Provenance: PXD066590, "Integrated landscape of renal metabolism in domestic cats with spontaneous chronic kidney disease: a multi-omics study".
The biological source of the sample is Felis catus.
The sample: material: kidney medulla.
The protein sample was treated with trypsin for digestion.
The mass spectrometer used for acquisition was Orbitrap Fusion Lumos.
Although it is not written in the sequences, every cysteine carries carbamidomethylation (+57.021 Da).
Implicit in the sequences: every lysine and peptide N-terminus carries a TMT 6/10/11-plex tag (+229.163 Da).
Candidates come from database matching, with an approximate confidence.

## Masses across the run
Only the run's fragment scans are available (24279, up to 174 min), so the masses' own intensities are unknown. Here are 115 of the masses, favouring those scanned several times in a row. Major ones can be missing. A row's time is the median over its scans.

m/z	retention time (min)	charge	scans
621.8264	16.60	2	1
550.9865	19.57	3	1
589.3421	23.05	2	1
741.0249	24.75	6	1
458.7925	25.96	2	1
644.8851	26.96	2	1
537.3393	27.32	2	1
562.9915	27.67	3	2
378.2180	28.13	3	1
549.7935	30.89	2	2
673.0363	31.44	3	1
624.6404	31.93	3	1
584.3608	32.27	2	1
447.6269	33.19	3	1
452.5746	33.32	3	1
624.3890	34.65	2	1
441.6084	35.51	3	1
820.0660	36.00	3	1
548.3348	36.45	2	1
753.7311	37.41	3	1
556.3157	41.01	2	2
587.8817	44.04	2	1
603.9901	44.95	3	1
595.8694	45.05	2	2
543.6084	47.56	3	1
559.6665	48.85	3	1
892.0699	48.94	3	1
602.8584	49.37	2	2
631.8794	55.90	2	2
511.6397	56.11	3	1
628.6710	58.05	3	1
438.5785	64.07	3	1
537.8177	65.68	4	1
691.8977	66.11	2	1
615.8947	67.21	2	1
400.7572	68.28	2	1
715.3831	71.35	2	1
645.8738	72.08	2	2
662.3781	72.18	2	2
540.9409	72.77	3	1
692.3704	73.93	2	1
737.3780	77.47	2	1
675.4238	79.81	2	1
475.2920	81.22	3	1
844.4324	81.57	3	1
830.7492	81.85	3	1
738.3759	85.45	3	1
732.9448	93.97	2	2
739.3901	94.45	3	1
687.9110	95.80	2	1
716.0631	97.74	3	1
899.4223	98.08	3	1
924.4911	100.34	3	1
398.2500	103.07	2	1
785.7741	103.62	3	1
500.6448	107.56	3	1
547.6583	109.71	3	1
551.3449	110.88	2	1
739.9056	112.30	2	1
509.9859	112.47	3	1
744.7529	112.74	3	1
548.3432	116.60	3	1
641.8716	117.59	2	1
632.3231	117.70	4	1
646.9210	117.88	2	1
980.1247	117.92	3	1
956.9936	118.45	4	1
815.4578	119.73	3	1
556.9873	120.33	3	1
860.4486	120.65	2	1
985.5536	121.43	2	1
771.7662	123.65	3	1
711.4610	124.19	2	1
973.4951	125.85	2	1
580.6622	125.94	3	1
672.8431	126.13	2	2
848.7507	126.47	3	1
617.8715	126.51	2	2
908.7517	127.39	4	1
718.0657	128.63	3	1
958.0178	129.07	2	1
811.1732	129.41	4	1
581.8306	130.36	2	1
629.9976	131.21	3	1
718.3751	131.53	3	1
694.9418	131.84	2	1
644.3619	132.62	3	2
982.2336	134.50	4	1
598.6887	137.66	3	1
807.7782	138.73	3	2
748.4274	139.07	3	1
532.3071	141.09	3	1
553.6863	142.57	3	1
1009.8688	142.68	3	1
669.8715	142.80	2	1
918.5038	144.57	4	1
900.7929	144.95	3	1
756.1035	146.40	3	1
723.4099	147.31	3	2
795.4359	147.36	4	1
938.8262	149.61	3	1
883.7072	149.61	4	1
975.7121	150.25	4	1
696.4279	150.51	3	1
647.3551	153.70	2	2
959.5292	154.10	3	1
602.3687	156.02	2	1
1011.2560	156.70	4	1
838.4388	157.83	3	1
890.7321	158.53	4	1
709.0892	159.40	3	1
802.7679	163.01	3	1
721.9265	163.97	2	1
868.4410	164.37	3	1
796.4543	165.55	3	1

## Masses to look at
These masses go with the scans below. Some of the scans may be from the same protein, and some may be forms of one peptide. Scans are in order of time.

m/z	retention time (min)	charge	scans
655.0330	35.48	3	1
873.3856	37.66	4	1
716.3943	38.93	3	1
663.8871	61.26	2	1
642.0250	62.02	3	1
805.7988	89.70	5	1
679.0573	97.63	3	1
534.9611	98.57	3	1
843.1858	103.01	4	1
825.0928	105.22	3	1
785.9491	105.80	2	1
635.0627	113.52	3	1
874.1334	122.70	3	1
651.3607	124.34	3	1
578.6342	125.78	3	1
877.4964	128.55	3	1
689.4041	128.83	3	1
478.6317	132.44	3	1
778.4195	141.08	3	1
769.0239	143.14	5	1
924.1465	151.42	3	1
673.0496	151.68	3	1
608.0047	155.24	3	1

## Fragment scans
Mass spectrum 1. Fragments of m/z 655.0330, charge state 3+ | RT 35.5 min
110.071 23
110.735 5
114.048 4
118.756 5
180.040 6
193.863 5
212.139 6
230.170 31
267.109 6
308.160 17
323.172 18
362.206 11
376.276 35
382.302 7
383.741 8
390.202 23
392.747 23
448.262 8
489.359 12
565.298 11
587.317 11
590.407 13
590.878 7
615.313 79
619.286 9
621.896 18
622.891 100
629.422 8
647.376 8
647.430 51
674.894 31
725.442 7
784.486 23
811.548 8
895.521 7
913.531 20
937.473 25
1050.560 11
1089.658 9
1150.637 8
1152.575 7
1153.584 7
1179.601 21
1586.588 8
Peak annotations: 376.276 y1 +K | 489.359 y2 +I | 590.407 y3 +T | 647.430 y4 +G | 784.486 y5 +H | 392.747 y5^2 | 913.531 y6 +E | 674.894 y10^2 | 390.202 b1 +C | 615.313 b3 +PQ | 937.473 b6 +PPQ | 1050.560 b7 +I | 1179.601 b8 +E | 629.422 y4-18 | 383.741 y5-18^2 | 895.521 y6-18 | 448.262 y6-18^2 | 362.206 a1 | 587.317 a3 | 267.109 EH internal | 323.172 PQP internal | 565.298 PPQIE internal | 110.071 imm(H) | 230.170 cleaved tag
What it could be:
1. CPQPPQIEHGTIK	0.99
From: Sushi domain-containing protein (CFH, A0ABI7ZF47)

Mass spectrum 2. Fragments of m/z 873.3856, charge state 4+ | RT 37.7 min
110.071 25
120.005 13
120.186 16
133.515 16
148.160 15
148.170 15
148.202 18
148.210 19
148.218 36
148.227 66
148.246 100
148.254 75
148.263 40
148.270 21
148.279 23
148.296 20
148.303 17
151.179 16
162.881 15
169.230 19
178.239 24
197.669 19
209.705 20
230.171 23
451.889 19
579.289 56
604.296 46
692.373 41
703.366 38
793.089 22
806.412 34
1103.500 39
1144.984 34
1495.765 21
Peak annotations: 579.289 y5 | 692.373 y6 +L | 806.412 y7 +N | 1103.500 y9 +CH | 604.296 b3 +CVD | 703.366 b4 +V | 1144.984 b18^2 | 110.071 imm(H) | 230.171 cleaved tag
What it could be:
1. CVDVNECETGVHQCGEGQVCHNLPGSYR	0.90
From: Fibulin 2 (FBLN2, A0ABI7XDU6)

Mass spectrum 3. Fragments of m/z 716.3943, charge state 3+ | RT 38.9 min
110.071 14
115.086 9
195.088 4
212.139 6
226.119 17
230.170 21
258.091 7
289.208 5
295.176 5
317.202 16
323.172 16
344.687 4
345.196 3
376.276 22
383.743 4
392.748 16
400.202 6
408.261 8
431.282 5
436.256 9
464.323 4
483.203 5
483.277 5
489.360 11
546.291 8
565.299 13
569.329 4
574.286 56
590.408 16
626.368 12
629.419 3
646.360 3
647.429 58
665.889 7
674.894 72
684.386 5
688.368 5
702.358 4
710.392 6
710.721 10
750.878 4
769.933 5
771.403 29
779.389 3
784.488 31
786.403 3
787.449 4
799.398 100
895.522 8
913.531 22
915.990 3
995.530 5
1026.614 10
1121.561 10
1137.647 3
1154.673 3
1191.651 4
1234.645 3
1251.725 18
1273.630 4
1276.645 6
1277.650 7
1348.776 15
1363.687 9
Against scan 1, this peptide measures about 184.08 Da heavier. Shared peaks include that scan's y1, y2, y3, y4, y5, y5^2, y6 and y10^2. Moved by the same mass: that scan's b1 to 574.286 (b3 here), b3 to 799.398 (b5 here), b6 to 1121.561 (b8 here), b7 to 1234.645 (b9 here), b8 to 1363.687 (b10 here).
Peak annotations: 376.276 y1 +K | 489.360 y2 +I | 590.408 y3 +T | 647.429 y4 +G | 784.488 y5 +H | 392.748 y5^2 | 913.531 y6 +E | 1026.614 y7 +I | 1154.673 y8 +Q | 1251.725 y9 +P | 626.368 y9^2 | 1348.776 y10 +P | 674.894 y10^2 | 787.449 y12^2 +PQ | 915.990 y14^2 +PC | 317.202 b1 +S | 574.286 b3 +PC | 799.398 b5 +PQ | 1121.561 b8 +PPQ | 1234.645 b9 +I | 1363.687 b10 +E | 750.878 b11^2 +H | 779.389 b12^2 +G | 629.419 y4-18 | 383.743 y5-18^2 | 895.522 y6-18 | 1137.647 y8-17 | 569.329 y8-17^2 | 665.889 y10-18^2 | 289.208 a1 | 546.291 a3 | 771.403 a5 | 710.392 precursor-18^3 | 710.721 precursor-17^3 | 195.088 HG internal | 226.119 PQ internal | 258.091 PC internal | 323.172 PQP internal | 436.256 PPQI internal | 483.203 PCPQ internal | 565.299 PPQIE internal | 702.358 PPQIEH internal | 110.071 imm(H) | 230.170 cleaved tag
What it could be:
1. SPCPQPPQIEHGTIK	0.99
From: Sushi domain-containing protein (CFH, A0ABI7ZF47)

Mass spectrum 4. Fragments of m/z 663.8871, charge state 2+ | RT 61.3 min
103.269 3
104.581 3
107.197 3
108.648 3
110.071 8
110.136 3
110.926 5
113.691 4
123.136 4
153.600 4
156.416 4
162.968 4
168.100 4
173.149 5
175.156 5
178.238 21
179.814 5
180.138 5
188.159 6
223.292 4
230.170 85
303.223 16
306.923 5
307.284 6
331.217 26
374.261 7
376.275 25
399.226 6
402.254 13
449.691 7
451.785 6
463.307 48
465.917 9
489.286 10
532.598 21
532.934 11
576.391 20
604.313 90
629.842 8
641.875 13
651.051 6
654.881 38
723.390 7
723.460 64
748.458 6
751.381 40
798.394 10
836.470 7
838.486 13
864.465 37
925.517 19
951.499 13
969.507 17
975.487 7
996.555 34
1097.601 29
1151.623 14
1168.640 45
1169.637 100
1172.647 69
Peak annotations: 376.275 y1 +K | 463.307 y2 +S | 576.391 y3 +I | 723.460 y4 +F | 838.486 y5 +D | 925.517 y6 +S | 996.555 y7 +A | 331.217 b1 +T | 402.254 b2 +A | 489.286 b3 +S | 604.313 b4 +D | 751.381 b5 +F | 864.465 b6 +I | 951.499 b7 +S | 303.223 a1 | 374.261 a2 | 723.390 a5 | 836.470 a6 | 654.881 precursor-18^2 | 230.170 cleaved tag
What it could be:
1. TASDFISK	0.99
From: Gelsolin (GSN, A0ABI7X5E1)

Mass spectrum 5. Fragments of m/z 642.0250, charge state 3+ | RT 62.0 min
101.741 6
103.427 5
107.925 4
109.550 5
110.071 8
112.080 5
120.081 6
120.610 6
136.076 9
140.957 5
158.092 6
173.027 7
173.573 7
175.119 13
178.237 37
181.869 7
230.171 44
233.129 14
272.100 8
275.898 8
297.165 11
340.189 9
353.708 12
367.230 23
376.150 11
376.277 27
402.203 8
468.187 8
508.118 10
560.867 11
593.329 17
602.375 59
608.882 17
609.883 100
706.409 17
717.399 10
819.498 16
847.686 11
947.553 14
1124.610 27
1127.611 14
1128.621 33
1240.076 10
Peak annotations: 376.277 y1 +K | 602.375 y3 +PE | 717.399 y4 +D | 367.230 b1 +H | 593.329 b3 +PE | 297.165 b3^2 | 706.409 b4 +L | 353.708 b4^2 | 819.498 b5 +L | 947.553 b6 +Q | 340.189 PEL internal | 376.150 PYD internal | 110.071 imm(H) | 136.076 imm(Y) | 230.171 cleaved tag
What it could be:
1. HPELLQPYDPEK	0.99
From: Myosin tail domain-containing protein (CGNL1, A0ABI7Y6B5)

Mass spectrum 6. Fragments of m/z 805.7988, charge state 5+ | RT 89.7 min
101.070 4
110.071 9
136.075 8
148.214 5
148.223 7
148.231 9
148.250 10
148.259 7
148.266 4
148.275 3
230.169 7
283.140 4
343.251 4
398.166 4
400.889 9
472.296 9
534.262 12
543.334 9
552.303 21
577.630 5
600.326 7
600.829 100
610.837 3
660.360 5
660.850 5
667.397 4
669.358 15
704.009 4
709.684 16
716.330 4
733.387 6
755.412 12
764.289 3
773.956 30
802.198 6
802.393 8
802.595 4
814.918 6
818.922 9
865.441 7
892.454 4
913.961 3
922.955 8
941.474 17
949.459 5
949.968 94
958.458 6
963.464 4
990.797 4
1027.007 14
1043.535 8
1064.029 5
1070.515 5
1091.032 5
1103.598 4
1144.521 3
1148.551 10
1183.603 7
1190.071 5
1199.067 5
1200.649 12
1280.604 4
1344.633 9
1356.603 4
Peak annotations: 534.262 y5 | 1103.598 y8 +PKD | 552.303 y8^2 | 1200.649 y9 +P | 600.829 y9^2 | 400.889 y9^3 | 669.358 y10^2 +H | 733.387 y11^2 +Q | 814.918 y12^2 +Y | 865.441 y13^2 +T | 922.955 y14^2 +D | 1064.029 y17^2 +PGQ | 709.684 y17^3 | 343.251 b1 +L | 472.296 b2 +E | 543.334 b3 +A | 755.412 b5 +PD | 941.474 b7 +AD | 1070.515 b8 +E | 1183.603 b9 +L | 818.922 b13^2 | 892.454 b14^2 +F | 949.968 b15^2 +D | 1027.007 b17^2 +PG | 1091.032 b18^2 +Q | 1148.551 b19^2 +D | 1199.067 b20^2 +T | 1280.604 b21^2 +Y | 1344.633 b22^2 +Q | 660.850 y10-17^2 | 1190.071 b20-18^2 | 802.198 precursor-18^5 | 802.393 precursor-17^5 | 283.140 PGQ internal | 398.166 DPGQ internal | 667.397 PPKD internal | 716.330 PRAEFD internal | 101.070 imm(Q) | 110.071 imm(H) | 136.075 imm(Y) | 230.169 cleaved tag | 802.595 precursor-17^5 M+1
What it could be:
1. LEAPDADELPRAEFDPGQDTYQHPPKDSSGQR	0.99
From: Aconitate hydratase, mitochondrial (ACO2, A0ABI8ADN6)

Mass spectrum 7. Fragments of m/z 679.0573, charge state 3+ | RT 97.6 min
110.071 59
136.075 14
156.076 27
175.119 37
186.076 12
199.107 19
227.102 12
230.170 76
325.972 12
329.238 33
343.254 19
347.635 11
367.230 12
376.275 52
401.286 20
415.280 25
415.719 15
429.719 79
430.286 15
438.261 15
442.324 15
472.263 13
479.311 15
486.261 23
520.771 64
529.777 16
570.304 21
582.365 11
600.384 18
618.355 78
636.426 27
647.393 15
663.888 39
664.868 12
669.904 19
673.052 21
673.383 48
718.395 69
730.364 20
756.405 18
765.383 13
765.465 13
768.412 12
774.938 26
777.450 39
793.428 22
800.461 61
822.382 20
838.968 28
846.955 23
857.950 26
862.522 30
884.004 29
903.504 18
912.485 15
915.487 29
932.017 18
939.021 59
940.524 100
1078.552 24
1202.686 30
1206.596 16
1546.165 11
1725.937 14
Peak annotations: 175.119 y1 +R | 600.384 y5 | 800.461 y7 +AE | 915.487 y8 +D | 1078.552 y9 +Y | 846.955 y12^2 +KEQ | 343.254 b1 +L | 415.280 b3^2 +KE | 479.311 b4^2 +Q | 618.355 b6^2 +YD | 718.395 b8^2 +AE | 774.938 b9^2 +L | 838.968 b10^2 +Q | 673.052 precursor-18^3 | 673.383 precursor-17^3 | 136.075 imm(Y) | 230.170 cleaved tag
What it could be:
1. LKEQYDAELQALR	0.99
From: Myosin tail domain-containing protein (CGNL1, A0ABI7Y6B5)

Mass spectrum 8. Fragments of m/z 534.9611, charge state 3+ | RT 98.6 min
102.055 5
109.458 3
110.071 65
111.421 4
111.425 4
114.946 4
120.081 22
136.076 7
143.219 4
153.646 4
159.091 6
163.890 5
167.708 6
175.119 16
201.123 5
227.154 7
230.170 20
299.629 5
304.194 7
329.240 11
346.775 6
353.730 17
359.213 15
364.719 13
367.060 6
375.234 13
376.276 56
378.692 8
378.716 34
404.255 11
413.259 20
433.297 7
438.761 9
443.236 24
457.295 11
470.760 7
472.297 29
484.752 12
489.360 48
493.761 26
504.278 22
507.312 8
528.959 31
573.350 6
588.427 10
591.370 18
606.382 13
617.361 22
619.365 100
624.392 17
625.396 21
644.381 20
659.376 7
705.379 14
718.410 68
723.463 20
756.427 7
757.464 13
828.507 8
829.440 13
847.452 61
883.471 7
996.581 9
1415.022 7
Peak annotations: 175.119 y1 +R | 375.234 y3 +SL | 504.278 y4 +E | 617.361 y5 +L | 718.410 y6 +T | 847.452 y7 +E | 359.213 b1 +E | 472.297 b2 +L | 619.365 b3 +F | 756.427 b4 +H | 378.716 b4^2 | 443.236 b5^2 +E | 493.761 b6^2 +T | 829.440 y7-18 | 484.752 b6-18^2 | 591.370 a3 | 528.959 precursor-18^3 | 201.123 SL internal | 102.055 imm(E) | 110.071 imm(H) | 120.081 imm(F) | 230.170 cleaved tag
What it could be:
1. ELFHETLESLR	0.99
From: Myosin heavy chain 14 (MYH14, A0ABI8A7B1)

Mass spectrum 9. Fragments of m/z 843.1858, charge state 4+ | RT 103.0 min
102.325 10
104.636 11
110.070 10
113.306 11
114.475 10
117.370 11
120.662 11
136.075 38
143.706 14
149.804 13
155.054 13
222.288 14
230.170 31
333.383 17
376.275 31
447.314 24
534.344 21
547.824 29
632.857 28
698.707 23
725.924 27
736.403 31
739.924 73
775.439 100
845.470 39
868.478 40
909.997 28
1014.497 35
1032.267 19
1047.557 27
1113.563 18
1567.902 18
Peak annotations: 376.275 y1 +K | 447.314 y2 +A | 534.344 y3 +S | 736.403 y5 +SD | 1014.497 y7 +DY | 1113.563 y8 +V | 547.824 b6^2 | 739.924 b10^2 | 775.439 b11^2 +A | 868.478 b12^2 +W | 1047.557 b15^2 +TQE | 698.707 b15^3 | 632.857 b8-18^2 | 909.997 b13-18^2 | 110.070 imm(H) | 136.075 imm(Y) | 230.170 cleaved tag
What it could be:
1. HGKPTDSTPVAWTQEYVDYSDSAK	0.90
From: H/ACA ribonucleoprotein complex subunit DKC1 (DKC1, A0ABI7VTA7)

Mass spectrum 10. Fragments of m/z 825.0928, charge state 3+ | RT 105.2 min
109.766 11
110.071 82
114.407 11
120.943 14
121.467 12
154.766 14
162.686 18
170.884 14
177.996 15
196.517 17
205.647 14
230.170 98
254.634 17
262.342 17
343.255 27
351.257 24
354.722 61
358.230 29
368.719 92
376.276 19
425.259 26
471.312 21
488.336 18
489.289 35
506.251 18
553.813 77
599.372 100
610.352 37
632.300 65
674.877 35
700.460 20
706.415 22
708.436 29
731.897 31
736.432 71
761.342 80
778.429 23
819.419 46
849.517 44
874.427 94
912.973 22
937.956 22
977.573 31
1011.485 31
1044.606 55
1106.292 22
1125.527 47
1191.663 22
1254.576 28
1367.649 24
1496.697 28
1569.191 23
Peak annotations: 632.300 y6 | 761.342 y7 +E | 874.427 y8 +L | 1011.485 y9 +H | 506.251 y9^2 | 1125.527 y10 +N | 1254.576 y11 +E | 1367.649 y12 +L | 1496.697 y13 +E | 937.956 y16^2 +HIQ | 343.255 b1 +L | 471.312 b2 +Q | 599.372 b3 +Q | 736.432 b4 +H | 368.719 b4^2 | 849.517 b5 +I | 425.259 b5^2 | 977.573 b6 +Q | 489.289 b6^2 | 553.813 b7^2 +E | 610.352 b8^2 +L | 674.877 b9^2 +E | 731.897 b10^2 +N | 912.973 b13-17^2 | 708.436 a4 | 819.419 precursor-17^3 | 110.071 imm(H) | 230.170 cleaved tag
What it could be:
1. LQQHIQELENHLEAEEGAR	0.99
From: Myosin heavy chain 14 (MYH14, A0ABI8A7B1)

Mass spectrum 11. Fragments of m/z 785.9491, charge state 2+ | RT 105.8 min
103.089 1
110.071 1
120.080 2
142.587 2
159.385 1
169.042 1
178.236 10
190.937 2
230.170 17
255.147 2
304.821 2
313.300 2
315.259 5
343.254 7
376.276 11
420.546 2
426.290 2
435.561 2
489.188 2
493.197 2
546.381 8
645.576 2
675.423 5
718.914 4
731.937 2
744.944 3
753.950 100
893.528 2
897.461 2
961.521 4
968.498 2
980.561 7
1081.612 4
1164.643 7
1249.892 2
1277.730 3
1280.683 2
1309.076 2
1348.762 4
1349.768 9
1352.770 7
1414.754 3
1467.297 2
Peak annotations: 376.276 y1 +K | 546.381 y3 +GL | 675.423 y4 +E | 893.528 y6 +FA | 980.561 y7 +S | 1081.612 y8 +T | 343.254 b1 +L | 1164.643 y9-64 | 426.290 b2-64 | 961.521 b7-64 | 315.259 a1 | 753.950 precursor-64^2 | 120.080 imm(F) | 230.170 cleaved tag
What it could be:
1. LM[Oxidation]TSFAEGLK	0.99
From: Apolipoprotein C-I (APOC1, P0DM82)

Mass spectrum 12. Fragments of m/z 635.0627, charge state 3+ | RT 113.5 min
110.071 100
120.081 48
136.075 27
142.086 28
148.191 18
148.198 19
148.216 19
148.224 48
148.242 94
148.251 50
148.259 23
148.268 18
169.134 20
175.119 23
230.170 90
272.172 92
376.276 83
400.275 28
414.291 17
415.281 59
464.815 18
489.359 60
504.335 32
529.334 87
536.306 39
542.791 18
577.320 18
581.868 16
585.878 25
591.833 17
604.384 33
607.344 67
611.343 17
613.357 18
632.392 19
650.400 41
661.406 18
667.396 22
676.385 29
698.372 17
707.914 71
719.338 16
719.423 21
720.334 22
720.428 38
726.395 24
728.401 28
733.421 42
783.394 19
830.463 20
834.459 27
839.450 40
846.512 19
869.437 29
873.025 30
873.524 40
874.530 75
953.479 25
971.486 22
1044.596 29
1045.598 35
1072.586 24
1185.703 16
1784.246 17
Peak annotations: 376.276 y1 +K | 489.359 y2 +L | 604.384 y3 +D | 733.421 y4 +E | 846.512 y5 +L | 415.281 b3^2 +KLE | 464.815 b4^2 +V | 529.334 b5^2 +E | 585.878 b6^2 +L | 650.400 b7^2 +E | 707.914 b8^2 +D | 230.170 cleaved tag
What it could be:
1. KLEVELEDLK	0.99
From: Myosin heavy chain 14 (MYH14, A0ABI8A7B1)

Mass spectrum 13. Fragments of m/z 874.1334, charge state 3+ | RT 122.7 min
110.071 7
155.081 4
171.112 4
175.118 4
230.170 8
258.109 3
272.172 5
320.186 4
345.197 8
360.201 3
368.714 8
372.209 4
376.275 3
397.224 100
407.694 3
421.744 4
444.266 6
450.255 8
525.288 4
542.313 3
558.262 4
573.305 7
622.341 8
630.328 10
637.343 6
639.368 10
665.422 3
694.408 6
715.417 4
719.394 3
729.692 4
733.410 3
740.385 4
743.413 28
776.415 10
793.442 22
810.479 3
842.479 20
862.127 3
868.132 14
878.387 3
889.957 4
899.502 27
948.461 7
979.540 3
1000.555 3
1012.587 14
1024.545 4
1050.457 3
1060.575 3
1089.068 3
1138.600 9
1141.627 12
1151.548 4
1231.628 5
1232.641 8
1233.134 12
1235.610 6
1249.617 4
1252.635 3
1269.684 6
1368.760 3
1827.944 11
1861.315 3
Peak annotations: 175.118 y1 +R | 542.313 y5 | 639.368 y6 +P | 320.186 y6^2 | 368.714 y7^2 +P | 793.442 y8 +G | 397.224 y8^2 | 1252.635 y13 | 740.385 y15^2 +QV | 889.957 y18^2 +GLE | 1024.545 y21^2 +GIV | 1089.068 y22^2 +E | 1138.600 y23^2 +V | 345.197 b1 +D | 444.266 b2 +V | 573.305 b3 +E | 630.328 b4 +G | 743.413 b5 +I | 842.479 b6 +V | 899.502 b7 +G | 1012.587 b8 +L | 1141.627 b9 +E | 1269.684 b10 +Q | 1368.760 b11 +V | 1827.944 b16 | 525.288 y5-17 | 622.341 y6-17 | 719.394 y7-17 | 360.201 y7-17^2 | 776.415 y8-17 | 948.461 y10-17 | 1235.610 y13-17 | 715.417 a5 | 868.132 precursor-18^3 | 155.081 GP internal | 171.112 GI internal | 258.109 EQ internal | 230.170 cleaved tag
What it could be:
1. DVEGIVGLEQVSSLGDGPPGGPRR	0.99
From: Myosin heavy chain 14 (MYH14, A0ABI8A7B1)

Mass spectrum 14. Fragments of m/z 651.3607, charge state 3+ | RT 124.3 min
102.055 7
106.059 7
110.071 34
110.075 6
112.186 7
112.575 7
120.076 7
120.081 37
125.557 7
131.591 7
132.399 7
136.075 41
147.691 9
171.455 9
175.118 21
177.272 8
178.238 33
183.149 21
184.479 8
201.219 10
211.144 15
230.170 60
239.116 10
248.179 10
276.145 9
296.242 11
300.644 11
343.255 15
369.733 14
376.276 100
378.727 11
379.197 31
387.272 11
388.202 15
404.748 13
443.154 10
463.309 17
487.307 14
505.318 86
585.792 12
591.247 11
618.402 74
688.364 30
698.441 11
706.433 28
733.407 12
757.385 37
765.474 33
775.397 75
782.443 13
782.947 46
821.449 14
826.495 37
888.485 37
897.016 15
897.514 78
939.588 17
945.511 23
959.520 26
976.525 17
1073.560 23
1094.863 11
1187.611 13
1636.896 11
Peak annotations: 376.276 y1 +K | 505.318 y2 +E | 618.402 y3 +L | 765.474 y4 +F | 343.255 b1 +I | 688.364 b4 +CGQ | 775.397 b5 +S | 888.485 b6 +L | 959.520 b7 +A | 1073.560 b8 +N | 1187.611 b9 +N | 487.307 y2-18 | 976.525 y6-17 | 757.385 b5-18 | 102.055 imm(E) | 120.081 imm(F) | 230.170 cleaved tag
What it could be:
1. ICGQSLANNFLEK	0.99
From: Flavin-containing monooxygenase 5 (FMO5, A0ABI8ACI5)

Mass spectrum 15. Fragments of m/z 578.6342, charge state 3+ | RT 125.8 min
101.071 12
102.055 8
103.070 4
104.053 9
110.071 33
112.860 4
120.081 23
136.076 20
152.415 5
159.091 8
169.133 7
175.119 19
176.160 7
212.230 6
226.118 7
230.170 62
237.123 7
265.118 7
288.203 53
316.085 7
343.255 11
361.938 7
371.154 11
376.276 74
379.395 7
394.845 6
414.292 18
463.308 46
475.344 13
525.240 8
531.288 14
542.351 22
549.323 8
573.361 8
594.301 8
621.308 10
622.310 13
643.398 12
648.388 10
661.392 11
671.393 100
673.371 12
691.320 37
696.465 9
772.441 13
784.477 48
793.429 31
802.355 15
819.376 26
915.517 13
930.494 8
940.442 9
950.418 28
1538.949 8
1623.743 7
Peak annotations: 175.119 y1 +R | 288.203 y2 +L | 531.288 y5 +GAD | 691.320 y6 +C | 819.376 y7 +Q | 950.418 y8 +M | 343.255 b1 +L | 414.292 b2 +A | 542.351 b3 +Q | 671.393 b4 +E | 784.477 b5 +L | 915.517 b6 +M | 802.355 y7-17 | 643.398 a4 | 101.071 imm(Q) | 102.055 imm(E) | 104.053 imm(M) | 230.170 cleaved tag
What it could be:
1. LAQELMQCGADLR	0.99
From: Uridine phosphorylase 1 (UPP1, A0ABI7XSI2)

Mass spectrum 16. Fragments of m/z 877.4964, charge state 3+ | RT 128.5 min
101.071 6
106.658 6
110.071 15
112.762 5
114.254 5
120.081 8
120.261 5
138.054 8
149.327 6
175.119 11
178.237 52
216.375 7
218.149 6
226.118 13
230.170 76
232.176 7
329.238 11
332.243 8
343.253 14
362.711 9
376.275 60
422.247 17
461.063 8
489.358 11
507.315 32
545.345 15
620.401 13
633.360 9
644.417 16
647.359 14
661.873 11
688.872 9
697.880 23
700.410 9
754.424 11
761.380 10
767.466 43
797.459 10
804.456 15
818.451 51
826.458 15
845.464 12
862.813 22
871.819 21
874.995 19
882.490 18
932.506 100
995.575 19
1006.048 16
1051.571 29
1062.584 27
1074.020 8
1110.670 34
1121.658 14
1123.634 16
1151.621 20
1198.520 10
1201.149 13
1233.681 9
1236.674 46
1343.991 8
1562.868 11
Peak annotations: 376.275 y1 +K | 507.315 y2 +M | 620.401 y3 +L | 767.466 y4 +F | 882.490 y5 +D | 995.575 y6 +L | 1123.634 y7 +Q | 1562.868 y11 | 1151.621 y17^2 | 329.238 b1 +V | 422.247 b5^2 | 647.359 b9^2 | 697.880 b10^2 +T | 754.424 b11^2 +L | 818.451 b12^2 +Q | 874.995 b13^2 +L | 932.506 b14^2 +D | 1006.048 b15^2 +F | 1062.584 b16^2 +L | 826.458 b5-17 | 1051.571 b7-17 | 688.872 b10-18^2 | 871.819 precursor-17^3 | 226.118 PQ internal | 101.071 imm(Q) | 120.081 imm(F) | 230.170 cleaved tag
What it could be:
1. VQTERPQPQTLQLDFLMK	0.99
From: Dynactin subunit 6 (DCTN6, A0ABI7YLW6)

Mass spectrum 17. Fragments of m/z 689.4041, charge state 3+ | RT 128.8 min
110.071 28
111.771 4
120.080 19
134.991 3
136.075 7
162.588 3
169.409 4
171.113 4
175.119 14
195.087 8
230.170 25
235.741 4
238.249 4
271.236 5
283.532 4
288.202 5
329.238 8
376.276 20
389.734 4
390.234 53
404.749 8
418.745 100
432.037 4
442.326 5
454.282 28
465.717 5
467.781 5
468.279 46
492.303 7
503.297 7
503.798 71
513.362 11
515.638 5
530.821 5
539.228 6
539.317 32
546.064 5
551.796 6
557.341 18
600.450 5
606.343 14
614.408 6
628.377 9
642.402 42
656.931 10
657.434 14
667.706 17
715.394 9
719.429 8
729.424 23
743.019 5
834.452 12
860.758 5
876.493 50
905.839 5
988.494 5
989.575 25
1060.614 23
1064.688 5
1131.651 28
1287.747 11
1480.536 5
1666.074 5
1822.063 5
Peak annotations: 175.119 y1 +R | 288.202 y2 +I | 557.341 y5 +PTA | 628.377 y6 +A | 729.424 y7 +T | 876.493 y8 +F | 989.575 y9 +L | 1060.614 y10 +A | 1131.651 y11 +A | 1287.747 y13 +GV | 329.238 b1 +V | 442.326 b2 +L | 513.362 b3 +A | 642.402 b4 +E | 390.234 b5^2 +H | 418.745 b6^2 +G | 468.279 b7^2 +V | 503.798 b8^2 +A | 539.317 b9^2 +A | 614.408 a4 | 171.113 VA internal | 195.087 HG internal | 110.071 imm(H) | 120.080 imm(F) | 230.170 cleaved tag
What it could be:
1. VLAEHGVAALFTAPTAIR	0.99
From: Acyl-CoA synthetase short-chain family member 3, mitochondrial (ACSS3, A0ABI7XHX6)

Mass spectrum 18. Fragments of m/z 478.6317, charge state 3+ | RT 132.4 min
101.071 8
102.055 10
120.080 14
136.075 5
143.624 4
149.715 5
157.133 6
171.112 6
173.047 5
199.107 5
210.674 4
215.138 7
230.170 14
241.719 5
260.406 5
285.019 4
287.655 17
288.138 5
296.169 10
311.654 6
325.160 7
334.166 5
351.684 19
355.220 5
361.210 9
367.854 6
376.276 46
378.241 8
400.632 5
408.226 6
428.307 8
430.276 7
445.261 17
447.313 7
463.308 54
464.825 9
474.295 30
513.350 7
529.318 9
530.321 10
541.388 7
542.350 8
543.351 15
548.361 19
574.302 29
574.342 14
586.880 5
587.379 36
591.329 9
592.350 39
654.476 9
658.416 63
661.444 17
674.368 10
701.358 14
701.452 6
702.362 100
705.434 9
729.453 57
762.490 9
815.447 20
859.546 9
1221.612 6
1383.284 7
Peak annotations: 376.276 y1 +K | 463.308 y2 +S | 592.350 y3 +E | 705.434 y4 +L | 361.210 b1 +M | 474.295 b2 +I | 587.379 b3 +I | 658.416 b4 +A | 729.453 b5 +A | 574.342 y3-18 | 102.055 imm(E) | 230.170 cleaved tag
What it could be:
1. MIIAALESK	0.99
From: Myosin heavy chain 14 (MYH14, A0ABI8A7B1)

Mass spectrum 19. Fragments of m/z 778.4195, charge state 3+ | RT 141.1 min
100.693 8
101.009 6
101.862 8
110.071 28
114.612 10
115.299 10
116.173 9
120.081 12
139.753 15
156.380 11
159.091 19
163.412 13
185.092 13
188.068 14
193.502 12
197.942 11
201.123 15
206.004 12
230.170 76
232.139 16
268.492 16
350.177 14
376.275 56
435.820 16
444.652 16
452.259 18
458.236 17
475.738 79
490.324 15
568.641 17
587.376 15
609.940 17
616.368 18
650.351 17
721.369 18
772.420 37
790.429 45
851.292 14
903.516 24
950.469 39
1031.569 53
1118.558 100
Peak annotations: 232.139 y2 +GR | 458.236 y4 +PE | 350.177 y7^2 +PGS | 950.469 y10 +PPG | 475.738 y10^2 | 1118.558 y12 +PA | 772.420 y16^2 | 616.368 b3 +SLW | 790.429 b5 +SS | 903.516 b6 +L | 1031.569 b7 +Q | 185.092 SP internal | 201.123 SL internal | 159.091 imm(W) | 230.170 cleaved tag
What it could be:
1. SLWSSLQLAPAPPGPGSPEGR	0.90
From: ADP dependent glucokinase (ADPGK, A0ABI7ZV56)

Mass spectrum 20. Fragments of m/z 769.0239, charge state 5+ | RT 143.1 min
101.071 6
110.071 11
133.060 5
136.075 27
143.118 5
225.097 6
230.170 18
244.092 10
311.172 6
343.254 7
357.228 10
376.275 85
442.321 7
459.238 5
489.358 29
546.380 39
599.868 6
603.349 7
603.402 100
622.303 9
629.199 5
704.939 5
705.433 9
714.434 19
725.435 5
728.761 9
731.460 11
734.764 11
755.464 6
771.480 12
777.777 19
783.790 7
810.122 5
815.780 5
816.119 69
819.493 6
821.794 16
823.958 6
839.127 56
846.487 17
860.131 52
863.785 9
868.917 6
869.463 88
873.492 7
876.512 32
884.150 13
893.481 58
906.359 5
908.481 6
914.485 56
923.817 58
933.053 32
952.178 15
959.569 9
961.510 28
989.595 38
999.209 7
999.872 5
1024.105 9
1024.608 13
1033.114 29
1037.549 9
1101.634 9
Peak annotations: 376.275 y1 +K | 489.358 y2 +L | 546.380 y3 +G | 603.402 y4 +G | 731.460 y5 +Q | 846.487 y6 +D | 959.569 y7 +L | 343.254 b1 +L | 442.321 b2 +V | 771.480 b5 +VTE | 599.868 b9^2 | 704.939 b11^2 +PL | 755.464 b12^2 +T | 819.493 b13^2 +Q | 876.512 b14^2 +N | 933.053 b15^2 +L | 989.595 b16^2 +L | 1033.114 b17^2 +S | 1101.634 b18^2 +H | 734.764 b18^3 | 777.777 b19^3 +E | 816.119 b20^3 +D | 869.463 b21^3 +C | 923.817 b22^3 +Y | 961.510 b23^3 +I | 999.209 b24^3 +L | 1037.549 b25^3 +D | 714.434 y5-17 | 1024.105 b17-18^2 | 225.097 SH internal | 244.092 DQ internal | 101.071 imm(Q) | 110.071 imm(H) | 136.075 imm(Y) | 230.170 cleaved tag | 1024.608 b17-18^2 M+1
What it could be:
1. LVVTEVATRPLTQNLLSHEDCYILDQGGLK	0.99
From: Villin-1 (VIL1, A0ABI7YPH3)

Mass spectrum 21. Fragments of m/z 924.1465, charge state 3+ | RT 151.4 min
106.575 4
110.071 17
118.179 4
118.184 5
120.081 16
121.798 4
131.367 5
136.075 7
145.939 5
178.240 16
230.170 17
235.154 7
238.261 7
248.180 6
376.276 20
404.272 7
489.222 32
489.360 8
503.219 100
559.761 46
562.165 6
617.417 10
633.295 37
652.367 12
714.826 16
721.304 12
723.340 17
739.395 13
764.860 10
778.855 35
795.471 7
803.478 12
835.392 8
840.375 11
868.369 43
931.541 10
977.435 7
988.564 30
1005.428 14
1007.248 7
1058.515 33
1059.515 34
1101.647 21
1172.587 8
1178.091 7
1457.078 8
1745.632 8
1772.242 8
Peak annotations: 376.276 y1 +K | 489.360 y2 +L | 617.417 y3 +Q | 803.478 y5 +GE | 931.541 y7 +GA | 988.564 y8 +G | 1101.647 y9 +L | 721.304 b4 | 868.369 b5 +F | 1005.428 b6 +H | 503.219 b6^2 | 559.761 b7^2 +I | 633.295 b8^2 +F | 714.826 b9^2 +Y | 778.855 b10^2 +Q | 835.392 b11^2 +L | 840.375 a5 | 977.435 a6 | 110.071 imm(H) | 120.081 imm(F) | 136.075 imm(Y) | 230.170 cleaved tag
What it could be:
1. DECSFHIFYQLLGGAGEQLK	0.99
From: Myosin heavy chain 14 (MYH14, A0ABI8A7B1)

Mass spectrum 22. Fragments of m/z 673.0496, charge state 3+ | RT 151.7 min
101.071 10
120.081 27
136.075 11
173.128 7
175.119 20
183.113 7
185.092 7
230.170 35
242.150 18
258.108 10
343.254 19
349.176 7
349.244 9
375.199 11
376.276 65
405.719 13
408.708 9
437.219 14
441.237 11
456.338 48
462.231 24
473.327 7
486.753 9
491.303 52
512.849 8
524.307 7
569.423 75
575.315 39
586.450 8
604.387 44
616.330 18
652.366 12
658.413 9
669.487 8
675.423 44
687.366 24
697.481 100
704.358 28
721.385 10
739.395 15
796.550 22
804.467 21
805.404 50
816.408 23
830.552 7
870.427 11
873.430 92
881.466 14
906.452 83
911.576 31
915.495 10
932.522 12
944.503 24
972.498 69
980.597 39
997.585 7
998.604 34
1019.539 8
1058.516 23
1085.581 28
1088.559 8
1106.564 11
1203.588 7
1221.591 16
Peak annotations: 175.119 y1 +R | 375.199 y3 +AE | 462.231 y4 +S | 575.315 y5 +L | 704.358 y6 +E | 805.404 y7 +T | 906.452 y8 +T | 1019.539 y9 +L | 1106.564 y10 +S | 1221.591 y11 +D | 343.254 b1 +L | 456.338 b2 +L | 569.423 b3 +L | 697.481 b4 +Q | 796.550 b5 +V | 911.576 b6 +D | 998.604 b7 +S | 1088.559 y10-18 | 1203.588 y11-18 | 980.597 b7-18 | 669.487 a4 | 242.150 LQ internal | 101.071 imm(Q) | 230.170 cleaved tag
What it could be:
1. LLLQVDSLTTELSAER	0.99
From: Myosin heavy chain 14 (MYH14, A0ABI8A7B1)

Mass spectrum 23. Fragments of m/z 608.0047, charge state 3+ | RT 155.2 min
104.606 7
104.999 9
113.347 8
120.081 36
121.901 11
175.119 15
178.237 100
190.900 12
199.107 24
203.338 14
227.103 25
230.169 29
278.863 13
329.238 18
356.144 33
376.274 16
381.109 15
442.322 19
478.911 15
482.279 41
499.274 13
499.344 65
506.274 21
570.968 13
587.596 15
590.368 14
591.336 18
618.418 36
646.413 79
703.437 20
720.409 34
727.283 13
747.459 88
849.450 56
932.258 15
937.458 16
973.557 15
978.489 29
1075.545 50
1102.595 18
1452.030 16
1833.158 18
Peak annotations: 175.119 y1 +R | 506.274 y4 +SML | 720.409 y6 +IT | 849.450 y7 +E | 978.489 y8 +E | 1075.545 y9 +P | 329.238 b1 +V | 442.322 b2 +L | 499.344 b3 +G | 646.413 b4 +F | 747.459 b5 +T | 973.557 b7 +PE | 1102.595 b8 +E | 618.418 a4 | 199.107 TP internal | 227.103 PE internal | 356.144 PEE internal | 120.081 imm(F) | 230.169 cleaved tag
What it could be:
1. VLGFTPEEITSMLR	0.99
From: Myosin heavy chain 14 (MYH14, A0ABI8A7B1)

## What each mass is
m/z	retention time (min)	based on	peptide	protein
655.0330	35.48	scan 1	CPQPPQIEHGTIK	CFH
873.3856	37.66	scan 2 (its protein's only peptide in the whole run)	CVDVNECETGVHQCGEGQVCHNLPGSYR	FBLN2 (rests on one peptide)
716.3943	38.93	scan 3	SPCPQPPQIEHGTIK	CFH
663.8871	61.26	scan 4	TASDFISK	GSN
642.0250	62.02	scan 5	HPELLQPYDPEK	CGNL1
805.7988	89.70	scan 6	LEAPDADELPRAEFDPGQDTYQHPPKDSSGQR	ACO2
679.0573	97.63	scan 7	LKEQYDAELQALR	CGNL1
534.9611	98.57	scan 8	ELFHETLESLR	MYH14
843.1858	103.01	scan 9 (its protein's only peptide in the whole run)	HGKPTDSTPVAWTQEYVDYSDSAK	DKC1 (rests on one peptide)
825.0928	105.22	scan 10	LQQHIQELENHLEAEEGAR	MYH14
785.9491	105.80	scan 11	LM[Oxidation]TSFAEGLK	APOC1
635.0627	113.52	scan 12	KLEVELEDLK	MYH14
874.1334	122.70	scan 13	DVEGIVGLEQVSSLGDGPPGGPRR	MYH14
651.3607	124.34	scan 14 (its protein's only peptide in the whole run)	ICGQSLANNFLEK	FMO5 (rests on one peptide)
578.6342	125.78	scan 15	LAQELMQCGADLR	UPP1
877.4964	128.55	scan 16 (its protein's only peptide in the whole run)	VQTERPQPQTLQLDFLMK	DCTN6 (rests on one peptide)
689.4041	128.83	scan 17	VLAEHGVAALFTAPTAIR	ACSS3
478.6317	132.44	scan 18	MIIAALESK	MYH14
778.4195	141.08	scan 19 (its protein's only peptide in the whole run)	SLWSSLQLAPAPPGPGSPEGR	ADPGK (rests on one peptide)
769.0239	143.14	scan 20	LVVTEVATRPLTQNLLSHEDCYILDQGGLK	VIL1
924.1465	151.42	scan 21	DECSFHIFYQLLGGAGEQLK	MYH14
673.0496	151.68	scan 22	LLLQVDSLTTELSAER	MYH14
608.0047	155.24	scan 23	VLGFTPEEITSMLR	MYH14

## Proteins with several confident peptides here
- Scans 1 and 3: 2 peptides of Sushi domain-containing protein (CFH, A0ABI7ZF47). These scans cover residues 867-881 of its 1181 residues.
- Scans 5 and 7: 2 peptides of Myosin tail domain-containing protein (CGNL1, A0ABI7Y6B5). These scans cover residues 148-159 and 773-785 of its 1294 residues.
- Scans 8, 10, 12, 13, 18, 21, 22 and 23: 8 peptides of Myosin heavy chain 14 (MYH14, A0ABI8A7B1). These scans cover residues 305-324, 351-375, 592-615, 916-934, 1589-1598, 1730-1745 and 1782-1790 of its 1949 residues.